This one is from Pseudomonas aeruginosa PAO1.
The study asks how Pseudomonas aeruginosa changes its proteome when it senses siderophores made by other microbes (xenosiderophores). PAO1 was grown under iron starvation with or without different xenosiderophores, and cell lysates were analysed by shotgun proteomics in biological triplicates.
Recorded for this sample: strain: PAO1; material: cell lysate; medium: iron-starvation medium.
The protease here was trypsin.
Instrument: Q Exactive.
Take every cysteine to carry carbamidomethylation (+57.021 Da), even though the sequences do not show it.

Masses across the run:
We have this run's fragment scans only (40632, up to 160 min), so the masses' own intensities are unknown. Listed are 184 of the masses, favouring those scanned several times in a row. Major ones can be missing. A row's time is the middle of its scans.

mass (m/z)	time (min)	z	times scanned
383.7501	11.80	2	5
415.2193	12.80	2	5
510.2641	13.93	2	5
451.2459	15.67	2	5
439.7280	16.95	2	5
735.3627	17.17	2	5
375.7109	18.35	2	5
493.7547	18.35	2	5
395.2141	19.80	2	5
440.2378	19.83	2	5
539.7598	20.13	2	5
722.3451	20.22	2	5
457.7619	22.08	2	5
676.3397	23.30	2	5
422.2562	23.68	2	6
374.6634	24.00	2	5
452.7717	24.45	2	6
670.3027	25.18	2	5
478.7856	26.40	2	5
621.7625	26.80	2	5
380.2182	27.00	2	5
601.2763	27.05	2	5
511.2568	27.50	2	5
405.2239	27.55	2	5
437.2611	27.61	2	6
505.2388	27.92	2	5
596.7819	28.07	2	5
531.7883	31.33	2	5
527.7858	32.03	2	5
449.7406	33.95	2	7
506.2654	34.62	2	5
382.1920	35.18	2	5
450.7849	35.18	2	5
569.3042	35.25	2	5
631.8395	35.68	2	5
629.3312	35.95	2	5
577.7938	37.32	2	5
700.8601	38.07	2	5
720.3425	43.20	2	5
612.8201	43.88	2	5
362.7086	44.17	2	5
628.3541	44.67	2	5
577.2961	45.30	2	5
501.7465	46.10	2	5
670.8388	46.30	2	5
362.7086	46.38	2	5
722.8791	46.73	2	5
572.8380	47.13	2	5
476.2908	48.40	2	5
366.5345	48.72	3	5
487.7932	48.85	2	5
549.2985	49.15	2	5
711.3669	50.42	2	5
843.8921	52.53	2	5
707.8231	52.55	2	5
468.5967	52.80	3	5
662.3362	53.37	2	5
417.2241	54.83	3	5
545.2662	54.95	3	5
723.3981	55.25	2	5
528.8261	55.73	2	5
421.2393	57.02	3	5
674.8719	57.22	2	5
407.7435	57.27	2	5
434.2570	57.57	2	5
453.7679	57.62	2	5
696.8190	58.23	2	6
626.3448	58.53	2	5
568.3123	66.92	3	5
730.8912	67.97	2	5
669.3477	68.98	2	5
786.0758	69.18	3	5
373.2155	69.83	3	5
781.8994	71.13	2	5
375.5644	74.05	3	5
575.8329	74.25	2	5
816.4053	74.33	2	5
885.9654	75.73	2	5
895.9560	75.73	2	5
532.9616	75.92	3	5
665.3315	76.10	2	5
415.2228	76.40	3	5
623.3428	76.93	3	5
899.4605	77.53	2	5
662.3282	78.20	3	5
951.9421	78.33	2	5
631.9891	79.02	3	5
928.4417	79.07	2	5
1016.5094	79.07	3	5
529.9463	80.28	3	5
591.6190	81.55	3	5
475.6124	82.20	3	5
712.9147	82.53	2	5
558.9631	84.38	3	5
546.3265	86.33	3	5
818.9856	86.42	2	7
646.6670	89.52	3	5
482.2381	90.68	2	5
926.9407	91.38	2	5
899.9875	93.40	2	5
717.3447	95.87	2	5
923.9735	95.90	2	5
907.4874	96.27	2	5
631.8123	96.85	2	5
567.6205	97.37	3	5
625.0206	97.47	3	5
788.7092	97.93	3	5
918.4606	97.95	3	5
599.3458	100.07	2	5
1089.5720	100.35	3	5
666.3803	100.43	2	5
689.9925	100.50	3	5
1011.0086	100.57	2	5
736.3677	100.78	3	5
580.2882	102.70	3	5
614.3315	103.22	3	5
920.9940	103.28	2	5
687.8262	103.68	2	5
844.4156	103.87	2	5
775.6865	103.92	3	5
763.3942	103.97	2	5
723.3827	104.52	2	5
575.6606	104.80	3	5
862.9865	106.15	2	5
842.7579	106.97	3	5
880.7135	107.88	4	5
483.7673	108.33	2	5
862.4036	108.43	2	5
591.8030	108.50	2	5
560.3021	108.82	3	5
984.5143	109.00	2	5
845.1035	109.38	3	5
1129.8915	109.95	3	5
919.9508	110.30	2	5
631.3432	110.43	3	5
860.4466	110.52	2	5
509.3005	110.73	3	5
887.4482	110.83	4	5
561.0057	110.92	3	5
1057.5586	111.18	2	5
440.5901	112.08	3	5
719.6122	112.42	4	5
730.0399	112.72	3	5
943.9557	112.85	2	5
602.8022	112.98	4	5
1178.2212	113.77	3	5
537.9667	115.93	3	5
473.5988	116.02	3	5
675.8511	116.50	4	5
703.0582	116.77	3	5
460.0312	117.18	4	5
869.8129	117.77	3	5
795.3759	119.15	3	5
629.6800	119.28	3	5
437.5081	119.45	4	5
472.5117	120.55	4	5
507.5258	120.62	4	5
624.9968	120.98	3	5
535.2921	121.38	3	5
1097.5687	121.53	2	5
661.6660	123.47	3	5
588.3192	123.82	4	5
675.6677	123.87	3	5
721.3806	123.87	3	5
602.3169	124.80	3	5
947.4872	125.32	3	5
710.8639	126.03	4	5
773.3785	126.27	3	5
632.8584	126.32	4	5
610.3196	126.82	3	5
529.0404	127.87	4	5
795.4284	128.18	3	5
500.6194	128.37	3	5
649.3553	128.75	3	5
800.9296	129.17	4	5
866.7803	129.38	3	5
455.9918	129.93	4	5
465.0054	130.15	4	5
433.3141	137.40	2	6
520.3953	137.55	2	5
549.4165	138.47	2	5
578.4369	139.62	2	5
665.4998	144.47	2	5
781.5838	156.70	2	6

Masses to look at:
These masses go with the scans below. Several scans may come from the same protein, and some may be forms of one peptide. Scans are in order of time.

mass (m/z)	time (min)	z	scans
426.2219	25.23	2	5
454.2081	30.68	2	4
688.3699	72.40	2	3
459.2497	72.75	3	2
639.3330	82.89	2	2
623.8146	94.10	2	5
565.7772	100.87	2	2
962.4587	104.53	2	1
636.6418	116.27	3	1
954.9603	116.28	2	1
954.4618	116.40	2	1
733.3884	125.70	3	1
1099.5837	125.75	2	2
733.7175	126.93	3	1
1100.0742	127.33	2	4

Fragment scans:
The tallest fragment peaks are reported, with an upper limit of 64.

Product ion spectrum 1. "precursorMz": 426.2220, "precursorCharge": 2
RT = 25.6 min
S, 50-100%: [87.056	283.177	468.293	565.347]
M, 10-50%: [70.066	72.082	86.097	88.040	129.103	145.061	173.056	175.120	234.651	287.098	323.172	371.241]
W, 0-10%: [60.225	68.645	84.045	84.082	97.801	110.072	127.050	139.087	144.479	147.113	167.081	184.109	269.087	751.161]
Match: DGNPPPVR (99%)
Assignments:
70.066	immonium P
72.082	immonium V
87.056	immonium N
88.040	a(1)
145.061	a(2)
173.056	b(2)
175.120	y(1)
234.651	y(4)²⁺
269.087	b(3)-H2O
283.177	y(5)²⁺
287.098	b(3)
371.241	y(3)
468.293	y(4)
565.347	y(5)

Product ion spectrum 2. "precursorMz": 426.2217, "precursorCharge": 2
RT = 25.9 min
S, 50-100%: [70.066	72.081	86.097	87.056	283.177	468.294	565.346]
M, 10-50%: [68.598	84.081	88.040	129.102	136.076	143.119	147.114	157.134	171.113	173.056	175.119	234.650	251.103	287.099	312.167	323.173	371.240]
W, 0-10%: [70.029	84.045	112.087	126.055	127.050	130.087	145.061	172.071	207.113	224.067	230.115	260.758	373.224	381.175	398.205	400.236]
Same precursor as scan 1 and at about the same time. Shared peaks include scan 1's b(2), b(3), y(1), y(3), y(4), y(4)²⁺, y(5) and y(5)²⁺.
Match: DGNPPPVR (99%)
Assignments:
70.066	immonium P
72.081	immonium V
87.056	immonium N
88.040	a(1)
112.087	immonium R-NH3
145.061	a(2)
172.071	internal GN
173.056	b(2)
175.119	y(1)
234.650	y(4)²⁺
283.177	y(5)²⁺
287.099	b(3)
371.240	y(3)
468.294	y(4)
565.346	y(5)

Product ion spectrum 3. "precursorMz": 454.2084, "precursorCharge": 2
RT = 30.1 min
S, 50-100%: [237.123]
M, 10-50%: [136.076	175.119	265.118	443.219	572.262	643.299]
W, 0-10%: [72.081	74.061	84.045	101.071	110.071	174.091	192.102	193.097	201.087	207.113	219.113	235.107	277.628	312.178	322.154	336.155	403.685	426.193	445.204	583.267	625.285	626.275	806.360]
Match: TYAEMHR (99%)
Assignments:
74.061	a(1)
84.045	immonium E-H2O
110.071	immonium H
136.076	immonium Y
175.119	y(1)
201.087	internal AE
207.113	internal YA-CO
235.107	internal YA
237.123	a(2)
265.118	b(2)
277.628	y(4)-H2O²⁺
312.178	y(2)
322.154	y(5)²⁺
336.155	b(3)
403.685	y(6)²⁺
426.193	y(3)-NH3
443.219	y(3)
445.204	prec-H2O²⁺
572.262	y(4)
625.285	y(5)-H2O
626.275	y(5)-NH3
643.299	y(5)
806.360	y(6)

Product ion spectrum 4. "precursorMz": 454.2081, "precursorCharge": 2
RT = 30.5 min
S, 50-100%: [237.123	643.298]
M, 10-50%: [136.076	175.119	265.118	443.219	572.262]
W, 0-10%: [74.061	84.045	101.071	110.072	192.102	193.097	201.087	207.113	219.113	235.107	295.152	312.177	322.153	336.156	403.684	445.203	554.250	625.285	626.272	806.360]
The same precursor as scan 3 and at about the same time. Recurring here: scan 3's y(1), y(2), y(3), y(4), y(5), y(5)²⁺, y(6) and y(6)²⁺.
Match: TYAEMHR (99%)
Assignments:
74.061	a(1)
84.045	immonium E-H2O
110.072	immonium H
136.076	immonium Y
175.119	y(1)
201.087	internal AE
207.113	internal YA-CO
235.107	internal YA
237.123	a(2)
265.118	b(2)
295.152	y(2)-NH3
312.177	y(2)
322.153	y(5)²⁺
336.156	b(3)
403.684	y(6)²⁺
443.219	y(3)
445.203	prec-H2O²⁺
554.250	y(4)-H2O
572.262	y(4)
625.285	y(5)-H2O
626.272	y(5)-NH3
643.298	y(5)
806.360	y(6)

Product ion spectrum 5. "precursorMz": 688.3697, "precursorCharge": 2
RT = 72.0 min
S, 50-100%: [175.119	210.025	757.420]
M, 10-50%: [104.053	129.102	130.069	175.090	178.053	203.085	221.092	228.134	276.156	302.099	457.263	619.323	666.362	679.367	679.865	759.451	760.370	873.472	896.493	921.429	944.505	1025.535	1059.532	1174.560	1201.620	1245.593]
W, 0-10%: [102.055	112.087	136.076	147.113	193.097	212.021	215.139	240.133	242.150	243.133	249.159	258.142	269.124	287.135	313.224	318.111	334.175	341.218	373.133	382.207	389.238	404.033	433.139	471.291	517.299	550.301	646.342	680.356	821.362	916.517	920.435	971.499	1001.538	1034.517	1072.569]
Match: GYLERPALTAER (99%)
Assignments:
102.055	immonium E
112.087	immonium R-NH3
136.076	immonium Y
175.119	y(1)
193.097	a(2)
203.085	b(2)-H2O
221.092	b(2)
287.135	y(2)-NH3
334.175	b(3)
457.263	y(8)²⁺
619.323	b(5)
679.367	prec-H2O²⁺
679.865	prec-NH3²⁺
757.420	y(7)
896.493	y(8)-NH3
1001.538	b(9)
1025.535	y(9)-NH3
1072.569	b(10)
1201.620	b(11)
Likely also present: MADDALNEQLEK, charge 2, m/z 688.82; its peaks: y(1) 147.113, y(2) 276.156, b(3) 318.111, y(3) 389.238, b(4) 433.139, y(4) 517.299, y(5) 646.342, y(7) 873.472, y(8) 944.505, y(9) 1059.532, y(10) 1174.560, y(11) 1245.593

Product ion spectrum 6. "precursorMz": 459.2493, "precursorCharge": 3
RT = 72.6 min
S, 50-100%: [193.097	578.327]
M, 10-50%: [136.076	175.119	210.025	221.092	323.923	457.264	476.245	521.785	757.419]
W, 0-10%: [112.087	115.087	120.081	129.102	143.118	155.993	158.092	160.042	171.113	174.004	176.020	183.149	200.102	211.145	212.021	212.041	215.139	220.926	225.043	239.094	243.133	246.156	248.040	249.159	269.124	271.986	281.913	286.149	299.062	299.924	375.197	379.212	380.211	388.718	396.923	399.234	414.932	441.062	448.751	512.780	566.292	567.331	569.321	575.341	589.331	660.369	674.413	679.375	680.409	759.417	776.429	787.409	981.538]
The same neutral mass as scan 5, at another charge. The peaks in common include scan 5's b(2), y(1), y(7) and y(8)²⁺.
Match: GYLERPALTAER (99%)
Assignments:
112.087	immonium R-NH3
136.076	immonium Y
158.092	y(1)-NH3
175.119	y(1)
193.097	a(2)
215.139	internal LT
221.092	b(2)
243.133	internal LE
286.149	y(2)-H2O
375.197	y(3)
379.212	y(7)²⁺
399.234	internal LER
448.751	y(8)-NH3²⁺
457.264	y(8)²⁺
476.245	y(4)
512.780	y(9)-H2O²⁺
521.785	y(9)²⁺
569.321	y(10)-H2O²⁺
578.327	y(10)²⁺
589.331	y(5)
660.369	y(6)
757.419	y(7)
759.417	a(7)
787.409	b(7)

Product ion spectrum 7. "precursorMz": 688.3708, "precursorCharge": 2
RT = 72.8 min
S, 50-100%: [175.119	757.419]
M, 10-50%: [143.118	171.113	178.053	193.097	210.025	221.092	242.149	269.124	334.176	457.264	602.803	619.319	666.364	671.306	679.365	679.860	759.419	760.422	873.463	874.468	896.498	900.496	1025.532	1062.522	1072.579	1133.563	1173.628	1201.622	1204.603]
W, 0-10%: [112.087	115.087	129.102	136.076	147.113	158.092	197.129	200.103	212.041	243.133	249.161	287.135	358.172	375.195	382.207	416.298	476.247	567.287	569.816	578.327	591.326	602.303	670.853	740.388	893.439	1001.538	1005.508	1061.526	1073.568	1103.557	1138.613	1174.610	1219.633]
Same neutral mass as scan 6, in a different charge state and at about the same time. The peaks in common include scan 6's b(2), y(1), y(3), y(4), y(7), y(8)²⁺ and y(10)²⁺.
Match: GYLERPALTAER (99%)
Assignments:
112.087	immonium R-NH3
136.076	immonium Y
158.092	y(1)-NH3
175.119	y(1)
193.097	a(2)
221.092	b(2)
243.133	internal LE
287.135	y(2)-NH3
334.176	b(3)
358.172	y(3)-NH3
375.195	y(3)
457.264	y(8)²⁺
476.247	y(4)
569.816	y(10)-NH3²⁺
578.327	y(10)²⁺
591.326	a(5)
619.319	b(5)
679.365	prec-H2O²⁺
679.860	prec-NH3²⁺
740.388	y(7)-NH3
757.419	y(7)
896.498	y(8)-NH3
900.496	b(8)
1001.538	b(9)
1025.532	y(9)-NH3
1072.579	b(10)
1138.613	y(10)-NH3
1173.628	a(11)
1201.622	b(11)
Likely also present: AVAAGMNPMDLKR, charge 2, m/z 687.35; its peaks: b(2) 171.113, b(3) 242.149, y(3) 416.298, y(6) 759.419, y(7) 873.463, y(9) 1061.526

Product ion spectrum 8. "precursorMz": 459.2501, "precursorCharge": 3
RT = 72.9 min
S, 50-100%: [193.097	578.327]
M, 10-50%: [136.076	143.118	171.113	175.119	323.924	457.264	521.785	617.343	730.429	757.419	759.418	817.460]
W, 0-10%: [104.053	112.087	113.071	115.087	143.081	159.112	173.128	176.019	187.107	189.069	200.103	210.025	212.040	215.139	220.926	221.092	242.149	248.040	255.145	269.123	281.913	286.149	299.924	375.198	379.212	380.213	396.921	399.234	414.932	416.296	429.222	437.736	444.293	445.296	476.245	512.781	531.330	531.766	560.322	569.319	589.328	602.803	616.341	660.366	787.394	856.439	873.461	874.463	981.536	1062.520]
Same neutral mass as scan 7, in a different charge state and at about the same time. Recurring here: scan 7's b(2), y(1), y(3), y(4), y(7), y(8)²⁺ and y(10)²⁺.
Match: GYLERPALTAER (99%)
Assignments:
112.087	immonium R-NH3
136.076	immonium Y
175.119	y(1)
193.097	a(2)
215.139	internal LT
221.092	b(2)
286.149	y(2)-H2O
375.198	y(3)
379.212	y(7)²⁺
399.234	internal LER
457.264	y(8)²⁺
476.245	y(4)
512.781	y(9)-H2O²⁺
521.785	y(9)²⁺
569.319	y(10)-H2O²⁺
578.327	y(10)²⁺
589.328	y(5)
660.366	y(6)
757.419	y(7)
Likely also present: AVAAGMNPMDLKR, charge 3, m/z 458.57; its peaks: b(2) 171.113, b(3) 242.149, y(3) 416.296, y(6) 759.418, y(7) 873.461

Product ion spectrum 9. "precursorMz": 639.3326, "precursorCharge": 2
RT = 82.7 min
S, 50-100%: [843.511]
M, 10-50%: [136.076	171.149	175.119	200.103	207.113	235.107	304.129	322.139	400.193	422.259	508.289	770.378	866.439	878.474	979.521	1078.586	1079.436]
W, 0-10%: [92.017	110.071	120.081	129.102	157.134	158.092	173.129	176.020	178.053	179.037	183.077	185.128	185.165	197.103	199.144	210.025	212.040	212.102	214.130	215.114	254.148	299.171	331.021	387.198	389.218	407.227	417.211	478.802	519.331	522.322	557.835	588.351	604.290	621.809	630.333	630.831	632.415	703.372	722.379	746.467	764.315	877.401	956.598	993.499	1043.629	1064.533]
Match: GRADGVVDYLGR (99%)
Assignments:
136.076	immonium Y
158.092	y(1)-NH3
175.119	y(1)
197.103	b(2)-NH3
214.130	b(2)
215.114	y(2)-NH3
400.193	b(4)
508.289	y(4)
630.333	prec-H2O²⁺
722.379	y(6)
770.378	b(8)
878.474	y(8)
993.499	y(9)
1064.533	y(10)

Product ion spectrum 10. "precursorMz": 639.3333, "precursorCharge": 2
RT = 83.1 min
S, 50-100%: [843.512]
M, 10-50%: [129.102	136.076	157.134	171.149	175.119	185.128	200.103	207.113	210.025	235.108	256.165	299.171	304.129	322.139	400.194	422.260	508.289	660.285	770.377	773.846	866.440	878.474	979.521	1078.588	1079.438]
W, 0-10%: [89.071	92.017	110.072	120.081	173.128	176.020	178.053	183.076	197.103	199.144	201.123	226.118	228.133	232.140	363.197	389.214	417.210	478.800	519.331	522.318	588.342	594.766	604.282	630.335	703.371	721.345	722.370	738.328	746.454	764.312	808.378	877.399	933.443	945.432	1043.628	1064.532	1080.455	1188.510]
The same precursor as scan 9 and at about the same time. Recurring here: that scan's b(4), b(8), y(1), y(4), y(8) and y(10).
Match: GRADGVVDYLGR (99%)
Assignments:
136.076	immonium Y
175.119	y(1)
197.103	b(2)-NH3
232.140	y(2)
400.194	b(4)
508.289	y(4)
630.335	prec-H2O²⁺
770.377	b(8)
878.474	y(8)
933.443	b(9)
1064.532	y(10)

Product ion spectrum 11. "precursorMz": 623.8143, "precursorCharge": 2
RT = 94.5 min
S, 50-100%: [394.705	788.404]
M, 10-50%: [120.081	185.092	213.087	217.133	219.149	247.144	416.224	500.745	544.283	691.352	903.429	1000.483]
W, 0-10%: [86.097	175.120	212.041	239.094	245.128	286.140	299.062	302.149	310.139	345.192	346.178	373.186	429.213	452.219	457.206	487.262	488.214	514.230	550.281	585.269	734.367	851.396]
Match: FVPDPFGAPGSR (99%)
Assignments:
120.081	immonium F
175.120	y(1)
185.092	internal PD-CO
213.087	internal PD
217.133	internal PF-CO
219.149	a(2)
245.128	internal PF
247.144	b(2)
302.149	y(3)-NH3
310.139	internal PDP
346.178	y(7)²⁺
373.186	internal PFGA
394.705	y(8)²⁺
416.224	y(4)
452.219	y(9)²⁺
457.206	internal PDPF
487.262	y(5)
500.745	y(10)²⁺
514.230	internal PDPFG
544.283	y(6)
550.281	y(11)²⁺
585.269	internal PDPFGA
691.352	y(7)
788.404	y(8)
903.429	y(9)
1000.483	y(10)

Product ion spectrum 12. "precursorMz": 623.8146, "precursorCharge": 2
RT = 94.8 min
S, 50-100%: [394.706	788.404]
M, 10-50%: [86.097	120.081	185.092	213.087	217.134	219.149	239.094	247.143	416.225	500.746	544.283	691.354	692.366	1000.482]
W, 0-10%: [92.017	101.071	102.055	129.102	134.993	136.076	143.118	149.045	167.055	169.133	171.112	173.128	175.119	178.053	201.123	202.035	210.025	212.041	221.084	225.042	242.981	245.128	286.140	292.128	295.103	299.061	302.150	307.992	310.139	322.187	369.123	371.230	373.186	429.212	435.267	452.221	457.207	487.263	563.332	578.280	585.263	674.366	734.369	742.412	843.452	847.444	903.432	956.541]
Same precursor as scan 11 and at about the same time. Recurring here: that scan's y(6), y(7), y(8), y(8)²⁺, y(9), y(9)²⁺, y(10) and y(10)²⁺.
Match: FVPDPFGAPGSR (99%)
Assignments:
120.081	immonium F
175.119	y(1)
185.092	internal PD-CO
213.087	internal PD
217.134	internal PF-CO
219.149	a(2)
245.128	internal PF
247.143	b(2)
302.150	internal PFG
310.139	internal PDP
373.186	internal PFGA
394.706	y(8)²⁺
416.225	y(4)
452.221	y(9)²⁺
457.207	internal PDPF
487.263	y(5)
500.746	y(10)²⁺
544.283	y(6)
585.263	internal PDPFGA
691.354	y(7)
788.404	y(8)
903.432	y(9)
1000.482	y(10)

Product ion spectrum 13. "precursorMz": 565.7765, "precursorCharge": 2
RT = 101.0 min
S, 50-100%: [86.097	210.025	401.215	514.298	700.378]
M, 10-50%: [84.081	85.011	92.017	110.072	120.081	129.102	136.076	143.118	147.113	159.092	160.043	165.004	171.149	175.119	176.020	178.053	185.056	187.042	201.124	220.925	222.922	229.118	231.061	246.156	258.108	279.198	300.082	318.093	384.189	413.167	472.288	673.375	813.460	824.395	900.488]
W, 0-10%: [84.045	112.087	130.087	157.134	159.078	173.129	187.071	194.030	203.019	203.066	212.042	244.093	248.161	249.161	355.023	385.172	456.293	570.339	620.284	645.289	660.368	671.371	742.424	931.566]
Match: DDSLWLPER (99%)
Assignments:
84.045	immonium E-H2O
86.097	immonium L/I
112.087	immonium R-NH3
159.092	immonium W
173.129	internal SL-CO
175.119	y(1)
201.124	internal SL
203.066	a(2)
231.061	b(2)
300.082	b(3)-H2O
318.093	b(3)
384.189	y(3)-NH3
401.215	y(3)
413.167	b(4)-H2O
514.298	y(4)
700.378	y(5)
813.460	y(6)
900.488	y(7)

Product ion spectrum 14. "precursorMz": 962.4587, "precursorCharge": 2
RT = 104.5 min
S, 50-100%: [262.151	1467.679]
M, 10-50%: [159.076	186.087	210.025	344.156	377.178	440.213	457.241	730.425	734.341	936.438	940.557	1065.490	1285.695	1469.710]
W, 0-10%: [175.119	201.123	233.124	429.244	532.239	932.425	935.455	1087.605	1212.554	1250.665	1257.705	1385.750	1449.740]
Match: AGDACGAAYM[+15.9949]PIGTLLGNR (90%)
Assignments:
175.119	y(1)
730.425	y(7)
940.557	y(9)
1087.605	y(10)
1250.665	y(11)
1257.705	y(12)-CH4SO
1385.750	y(14)-CH4SO
1449.740	y(14)

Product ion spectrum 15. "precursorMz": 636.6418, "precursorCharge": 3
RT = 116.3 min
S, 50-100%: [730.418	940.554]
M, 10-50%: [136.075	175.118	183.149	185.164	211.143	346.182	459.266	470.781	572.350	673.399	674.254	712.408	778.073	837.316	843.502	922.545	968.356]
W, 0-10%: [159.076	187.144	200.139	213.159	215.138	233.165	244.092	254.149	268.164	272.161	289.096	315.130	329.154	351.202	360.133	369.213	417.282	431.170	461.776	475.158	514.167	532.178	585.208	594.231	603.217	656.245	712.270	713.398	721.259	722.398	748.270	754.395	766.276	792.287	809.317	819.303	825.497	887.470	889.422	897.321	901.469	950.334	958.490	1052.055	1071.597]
Compared with scan 14, this peptide measures about 16.00 Da lighter. Shared peaks include scan 14's y(1), y(7) and y(9). Shifted by that mass: that scan's y(10) to 1071.597.
Match: AGDACGAAYMPIGTLLGNR (99%)
Assignments:
136.075	immonium Y
159.076	internal GT
175.118	y(1)
183.149	internal PI-CO
187.144	internal TL-CO
211.143	internal PI
215.138	internal TL
244.092	b(3)
254.149	internal IGT-H2O
268.164	internal PIG
272.161	internal IGT
289.096	internal ACG
315.130	b(4)
329.154	y(3)-NH3
346.182	y(3)
360.133	internal ACGA
369.213	internal PIGT
459.266	y(4)
461.776	y(9)-H2O²⁺
470.781	y(9)²⁺
475.158	b(5)
514.167	b(6)-H2O
532.178	b(6)
572.350	y(5)
585.208	b(7)-H2O
603.217	b(7)
656.245	b(8)-H2O
673.399	y(6)
674.254	b(8)
712.408	y(7)-H2O
713.398	y(7)-NH3
730.418	y(7)
809.317	a(9)
819.303	b(9)-H2O
825.497	y(8)-H2O
837.316	b(9)
843.502	y(8)
922.545	y(9)-H2O
940.554	y(9)
968.356	b(10)
1071.597	y(10)

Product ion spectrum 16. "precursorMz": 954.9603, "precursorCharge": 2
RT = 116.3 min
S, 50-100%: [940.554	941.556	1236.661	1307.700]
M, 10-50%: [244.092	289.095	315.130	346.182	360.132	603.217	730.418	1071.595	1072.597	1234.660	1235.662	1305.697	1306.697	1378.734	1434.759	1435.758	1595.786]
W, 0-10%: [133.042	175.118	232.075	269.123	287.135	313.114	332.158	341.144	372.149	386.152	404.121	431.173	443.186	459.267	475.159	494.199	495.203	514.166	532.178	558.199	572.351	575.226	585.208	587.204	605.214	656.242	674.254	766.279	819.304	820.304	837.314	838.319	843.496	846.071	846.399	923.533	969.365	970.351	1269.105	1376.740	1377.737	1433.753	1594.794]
Match: AGDACGAAYMPIGTLLGNR picked at isotope +1 (99%)
Assignments:
133.042	immonium C(cam)
175.118	y(1)
244.092	b(3)
287.135	a(4)
289.095	internal ACG
315.130	b(4)
346.182	y(3)
360.132	internal ACGA
404.121	internal GDAC
459.267	y(4)
475.159	b(5)
514.166	b(6)-H2O
532.178	b(6)
572.351	y(5)
575.226	a(7)
585.208	b(7)-H2O
603.217	b(7)
656.242	b(8)-H2O
674.254	b(8)
730.418	y(7)
819.304	b(9)-H2O
820.304	b(9)-H2O M+1
837.314	b(9)
838.319	b(9) M+1
843.496	y(8)
923.533	y(9)-NH3
940.554	y(9)
941.556	y(9) M+1
1071.595	y(10)
1072.597	y(10) M+1
1234.660	y(11)
1235.662	y(11) M+1
1236.661	y(11) M+2
1305.697	y(12)
1306.697	y(12) M+1
1307.700	y(12) M+2
1376.740	y(13)
1377.737	y(13) M+1
1433.753	y(14)
1434.759	y(14) M+1

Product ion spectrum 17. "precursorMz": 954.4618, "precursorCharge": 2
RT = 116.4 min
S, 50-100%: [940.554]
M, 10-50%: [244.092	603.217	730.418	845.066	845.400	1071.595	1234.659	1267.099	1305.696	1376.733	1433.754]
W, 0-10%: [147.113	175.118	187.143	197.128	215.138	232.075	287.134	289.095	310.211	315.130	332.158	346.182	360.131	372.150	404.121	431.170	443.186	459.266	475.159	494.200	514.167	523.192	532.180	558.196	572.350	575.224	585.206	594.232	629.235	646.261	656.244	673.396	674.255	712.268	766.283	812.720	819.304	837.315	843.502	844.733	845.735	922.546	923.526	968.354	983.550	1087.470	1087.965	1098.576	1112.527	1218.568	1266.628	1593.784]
Same neutral mass as scan 15, at another charge and at about the same time. Recurring here: scan 15's y(3), y(4), y(5), y(6), y(7), y(8), y(9) and y(10).
Match: AGDACGAAYMPIGTLLGNR (99%)
Assignments:
175.118	y(1)
187.143	internal TL-CO
197.128	internal TL-H2O
215.138	internal TL
232.075	internal AC
244.092	b(3)
287.134	a(4)
289.095	internal ACG
315.130	b(4)
346.182	y(3)
360.131	internal ACGA
404.121	internal GDAC
459.266	y(4)
475.159	b(5)
514.167	b(6)-H2O
532.180	b(6)
572.350	y(5)
575.224	a(7)
585.206	b(7)-H2O
603.217	b(7)
646.261	a(8)
656.244	b(8)-H2O
673.396	y(6)
674.255	b(8)
730.418	y(7)
819.304	b(9)-H2O
837.315	b(9)
843.502	y(8)
922.546	y(9)-H2O
923.526	y(9)-NH3
940.554	y(9)
968.354	b(10)
1071.595	y(10)
1234.659	y(11)
1305.696	y(12)
1376.733	y(13)
1433.754	y(14)
1593.784	y(15)

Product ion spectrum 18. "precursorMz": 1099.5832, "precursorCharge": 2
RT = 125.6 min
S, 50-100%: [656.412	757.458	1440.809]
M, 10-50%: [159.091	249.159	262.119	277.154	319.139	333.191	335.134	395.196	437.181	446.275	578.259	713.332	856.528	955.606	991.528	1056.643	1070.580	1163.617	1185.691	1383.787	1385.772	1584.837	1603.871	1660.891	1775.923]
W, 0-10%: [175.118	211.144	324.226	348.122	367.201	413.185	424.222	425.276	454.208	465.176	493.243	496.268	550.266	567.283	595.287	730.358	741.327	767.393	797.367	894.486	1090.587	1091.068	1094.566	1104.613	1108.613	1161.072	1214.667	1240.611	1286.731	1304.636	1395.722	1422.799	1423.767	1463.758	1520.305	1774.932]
Match: YLFNGYGPTETVVTPLLWK (99%)
Assignments:
159.091	immonium W
211.144	internal PL
249.159	a(2)
262.119	internal FN
277.154	b(2)
319.139	internal FNG
324.226	internal PLL
333.191	y(2)
335.134	internal NGY
424.222	b(3)
425.276	internal TPLL
446.275	y(3)
578.259	b(5)-NH3
595.287	b(5)
656.412	y(5)
741.327	b(6)-NH3
757.458	y(6)
797.367	b(7)-H2O
856.528	y(7)
1056.643	y(9)
1091.068	prec-NH3²⁺
1185.691	y(10)
1286.731	y(11)
1383.787	y(12)
1422.799	y(13)-H2O
1440.809	y(13)
1603.871	y(14)
1660.891	y(15)
1774.932	y(16)
1775.923	y(16) M+1

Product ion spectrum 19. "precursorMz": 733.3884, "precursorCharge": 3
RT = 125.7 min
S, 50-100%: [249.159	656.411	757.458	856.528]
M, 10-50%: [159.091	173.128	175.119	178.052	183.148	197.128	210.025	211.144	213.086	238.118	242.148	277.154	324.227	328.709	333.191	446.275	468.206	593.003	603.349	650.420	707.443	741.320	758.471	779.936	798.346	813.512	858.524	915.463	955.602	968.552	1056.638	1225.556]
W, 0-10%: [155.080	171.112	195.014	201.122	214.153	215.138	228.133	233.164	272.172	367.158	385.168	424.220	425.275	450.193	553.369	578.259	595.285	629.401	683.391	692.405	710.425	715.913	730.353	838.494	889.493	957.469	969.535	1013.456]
Same neutral mass as scan 18, in a different charge state and at about the same time. Recurring here: scan 18's b(3), b(5), y(2), y(3), y(5), y(6), y(7) and y(9).
Match: YLFNGYGPTETVVTPLLWK (99%)
Assignments:
155.080	internal GP
159.091	immonium W
173.128	internal TV-CO
183.148	internal PL-CO
201.122	internal TV
211.144	internal PL
249.159	a(2)
277.154	b(2)
324.227	internal PLL
328.709	y(5)²⁺
333.191	y(2)
385.168	internal GPTE
424.220	b(3)
425.275	internal TPLL
446.275	y(3)
578.259	b(5)-NH3
595.285	b(5)
656.411	y(5)
683.391	y(12)-H2O²⁺
741.320	b(6)-NH3
757.458	y(6)
798.346	b(7)-NH3
856.528	y(7)
955.602	y(8)
1056.638	y(9)
1225.556	b(11)-H2O

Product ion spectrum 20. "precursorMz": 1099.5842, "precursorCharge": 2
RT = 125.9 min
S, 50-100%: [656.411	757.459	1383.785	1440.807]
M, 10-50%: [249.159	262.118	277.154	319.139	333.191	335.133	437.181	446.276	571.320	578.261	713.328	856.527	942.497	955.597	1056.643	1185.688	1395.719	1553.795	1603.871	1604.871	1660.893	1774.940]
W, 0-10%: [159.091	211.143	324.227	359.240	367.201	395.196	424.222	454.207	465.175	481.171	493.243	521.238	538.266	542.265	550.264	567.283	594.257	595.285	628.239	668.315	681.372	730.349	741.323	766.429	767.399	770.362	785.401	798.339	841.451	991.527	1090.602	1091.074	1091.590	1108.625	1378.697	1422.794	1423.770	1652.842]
The same precursor as scan 18 and at about the same time. Recurring here: scan 18's y(7), y(9), y(10), y(12), y(13), y(14), y(15) and y(16).
Match: YLFNGYGPTETVVTPLLWK (99%)
Assignments:
159.091	immonium W
211.143	internal PL
249.159	a(2)
262.118	internal FN
277.154	b(2)
319.139	internal FNG
324.227	internal PLL
333.191	y(2)
335.133	internal NGY
424.222	b(3)
446.276	y(3)
521.238	b(4)-NH3
538.266	b(4)
578.261	b(5)-NH3
595.285	b(5)
656.411	y(5)
741.323	b(6)-NH3
757.459	y(6)
798.339	b(7)-NH3
856.527	y(7)
955.597	y(8)
1056.643	y(9)
1091.074	prec-NH3²⁺
1185.688	y(10)
1383.785	y(12)
1422.794	y(13)-H2O
1423.770	y(13)-NH3
1440.807	y(13)
1603.871	y(14)
1604.871	y(14) M+1
1660.893	y(15)
1774.940	y(16)
Likely also present: GLPLRLPLADLDEQIVGTPENLTAAQPDALR, charge 3, m/z 1099.59; its peaks: y(3) 359.240, y(5) 571.320, y(8) 841.451, y(9) 942.497, y(13) 1395.719, y(15) 1553.795

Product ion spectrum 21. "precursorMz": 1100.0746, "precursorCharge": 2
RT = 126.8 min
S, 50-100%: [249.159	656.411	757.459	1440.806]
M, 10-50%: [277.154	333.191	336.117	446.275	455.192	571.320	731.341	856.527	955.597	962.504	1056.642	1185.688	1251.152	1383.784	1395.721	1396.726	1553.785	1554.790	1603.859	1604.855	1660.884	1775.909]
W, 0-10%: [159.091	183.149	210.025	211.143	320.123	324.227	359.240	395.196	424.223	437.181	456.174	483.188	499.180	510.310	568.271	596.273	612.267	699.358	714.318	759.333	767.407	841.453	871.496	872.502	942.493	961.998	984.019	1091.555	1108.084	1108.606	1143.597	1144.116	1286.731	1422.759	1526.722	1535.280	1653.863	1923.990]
Against scan 20, the neutral mass is about 0.98 Da heavier. Shared peaks include that scan's y(7), y(8), y(9), y(10), y(12), y(13), y(14) and y(15). Moved by the same mass: that scan's b(5) to 596.273, y(16) to 1775.909.
Match: YLFN[+0.9840]GYGPTETVVTPLLWK (99%)
Assignments:
159.091	immonium W
183.149	internal PL-CO
211.143	internal PL
249.159	a(2)
277.154	b(2)
320.123	internal FN[+0.9840]G
324.227	internal PLL
333.191	y(2)
336.117	internal N[+0.9840]GY
424.223	b(3)
446.275	y(3)
483.188	internal FN[+0.9840]GY
510.310	internal PLLW
568.271	a(5)
596.273	b(5)
656.411	y(5)
731.341	a(6)
757.459	y(6)
759.333	b(6)
856.527	y(7)
955.597	y(8)
961.998	y(17)²⁺
962.504	y(17)²⁺ M+1
1056.642	y(9)
1091.555	prec-NH3²⁺
1185.688	y(10)
1286.731	y(11)
1383.784	y(12)
1440.806	y(13)
1603.859	y(14)
1604.855	y(14) M+1
1660.884	y(15)
1775.909	y(16)

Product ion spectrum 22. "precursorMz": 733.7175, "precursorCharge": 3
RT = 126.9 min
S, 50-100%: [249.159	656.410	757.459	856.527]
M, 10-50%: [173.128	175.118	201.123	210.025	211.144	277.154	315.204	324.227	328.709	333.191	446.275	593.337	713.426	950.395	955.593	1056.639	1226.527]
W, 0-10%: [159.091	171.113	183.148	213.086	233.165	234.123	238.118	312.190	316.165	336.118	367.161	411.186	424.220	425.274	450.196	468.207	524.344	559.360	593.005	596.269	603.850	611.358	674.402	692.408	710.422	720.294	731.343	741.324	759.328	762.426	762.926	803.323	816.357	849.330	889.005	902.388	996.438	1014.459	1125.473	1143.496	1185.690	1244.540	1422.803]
Same neutral mass as scan 21, at another charge and at about the same time. Recurring here: that scan's y(2), y(3), y(5), y(6), y(7), y(8), y(9) and y(10).
Match: YLFN[+0.9840]GYGPTETVVTPLLWK (95%)
Assignments:
159.091	immonium W
173.128	internal TV-CO
183.148	internal PL-CO
201.123	internal TV
211.144	internal PL
249.159	a(2)
277.154	b(2)
312.190	internal TPL
316.165	y(2)-NH3
324.227	internal PLL
328.709	y(5)²⁺
333.191	y(2)
336.118	internal N[+0.9840]GY
424.220	b(3)
425.274	internal TPLL
446.275	y(3)
559.360	y(4)
593.337	y(10)²⁺
596.269	b(5)
656.410	y(5)
731.343	a(6)
741.324	b(6)-H2O
757.459	y(6)
759.328	b(6)
816.357	b(7)
856.527	y(7)
955.593	y(8)
996.438	b(9)-H2O
1014.459	b(9)
1056.639	y(9)
1125.473	b(10)-H2O
1143.496	b(10)
1185.690	y(10)
1226.527	b(11)-H2O
1244.540	b(11)
1422.803	y(13)-H2O

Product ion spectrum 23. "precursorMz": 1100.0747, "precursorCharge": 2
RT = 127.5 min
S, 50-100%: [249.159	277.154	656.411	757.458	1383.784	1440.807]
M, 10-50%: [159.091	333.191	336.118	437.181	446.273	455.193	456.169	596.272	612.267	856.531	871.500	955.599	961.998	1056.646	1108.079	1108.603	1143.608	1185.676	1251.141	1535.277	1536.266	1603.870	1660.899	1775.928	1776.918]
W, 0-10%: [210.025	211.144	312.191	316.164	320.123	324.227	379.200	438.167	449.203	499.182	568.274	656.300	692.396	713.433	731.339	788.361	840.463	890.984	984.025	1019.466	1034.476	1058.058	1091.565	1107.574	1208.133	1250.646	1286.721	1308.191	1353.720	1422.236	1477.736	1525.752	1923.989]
The same precursor as scan 21. The peaks in common include scan 21's y(10), y(11), y(12), y(13), y(14), y(15), y(16) and y(17)²⁺.
Match: YLFN[+0.9840]GYGPTETVVTPLLWK (99%)
Assignments:
159.091	immonium W
211.144	internal PL
249.159	a(2)
277.154	b(2)
312.191	internal TPL
316.164	y(2)-NH3
320.123	internal FN[+0.9840]G
324.227	internal PLL
333.191	y(2)
336.118	internal N[+0.9840]GY
446.273	y(3)
568.274	a(5)
596.272	b(5)
656.411	y(5)
692.396	y(12)²⁺
757.458	y(6)
856.531	y(7)
955.599	y(8)
961.998	y(17)²⁺
1056.646	y(9)
1091.565	prec-NH3²⁺
1185.676	y(10)
1286.721	y(11)
1383.784	y(12)
1440.807	y(13)
1603.870	y(14)
1660.899	y(15)
1775.928	y(16)
1776.918	y(16) M+1

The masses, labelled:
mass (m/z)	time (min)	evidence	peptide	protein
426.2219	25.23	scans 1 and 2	DGNPPPVR	Probable non-ribosomal peptide synthetase (Q9I179)
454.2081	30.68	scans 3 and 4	TYAEMHR	Probable non-ribosomal peptide synthetase (Q9I179)
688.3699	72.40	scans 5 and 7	GYLERPALTAER	Probable non-ribosomal peptide synthetase (Q9I179)
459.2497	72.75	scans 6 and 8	GYLERPALTAER	Probable non-ribosomal peptide synthetase (Q9I179)
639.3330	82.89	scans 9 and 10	GRADGVVDYLGR	Probable non-ribosomal peptide synthetase (Q9I179)
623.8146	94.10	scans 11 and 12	FVPDPFGAPGSR	Probable non-ribosomal peptide synthetase (Q9I179)
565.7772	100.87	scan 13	DDSLWLPER	Probable non-ribosomal peptide synthetase (Q9I179)
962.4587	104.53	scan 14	AGDACGAAYM[+15.9949]PIGTLLGNR	Probable non-ribosomal peptide synthetase (Q9I179)
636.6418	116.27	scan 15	AGDACGAAYMPIGTLLGNR	Probable non-ribosomal peptide synthetase (Q9I179)
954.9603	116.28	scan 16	AGDACGAAYMPIGTLLGNR picked at isotope +1	Probable non-ribosomal peptide synthetase (Q9I179)
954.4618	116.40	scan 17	AGDACGAAYMPIGTLLGNR	Probable non-ribosomal peptide synthetase (Q9I179)
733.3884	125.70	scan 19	YLFNGYGPTETVVTPLLWK	Probable non-ribosomal peptide synthetase (Q9I179)
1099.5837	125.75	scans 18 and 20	YLFNGYGPTETVVTPLLWK	Probable non-ribosomal peptide synthetase (Q9I179)
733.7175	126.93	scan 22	YLFN[+0.9840]GYGPTETVVTPLLWK	Probable non-ribosomal peptide synthetase (Q9I179)
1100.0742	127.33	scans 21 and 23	YLFN[+0.9840]GYGPTETVVTPLLWK	Probable non-ribosomal peptide synthetase (Q9I179)

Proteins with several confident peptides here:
- Scans 1, 2, 3, 4, 5, 6, 7, 8, 9, 10, 11, 12, 13, 14, 15, 16, 17, 18, 19, 20, 21, 22 and 23: 8 peptides of Probable non-ribosomal peptide synthetase (PA2402, Q9I179). These scans cover residues 4753-4768, 4791-4798, 4823-4841, 4844-4862, 4892-4915 and 4925-4936 of its 5149 residues.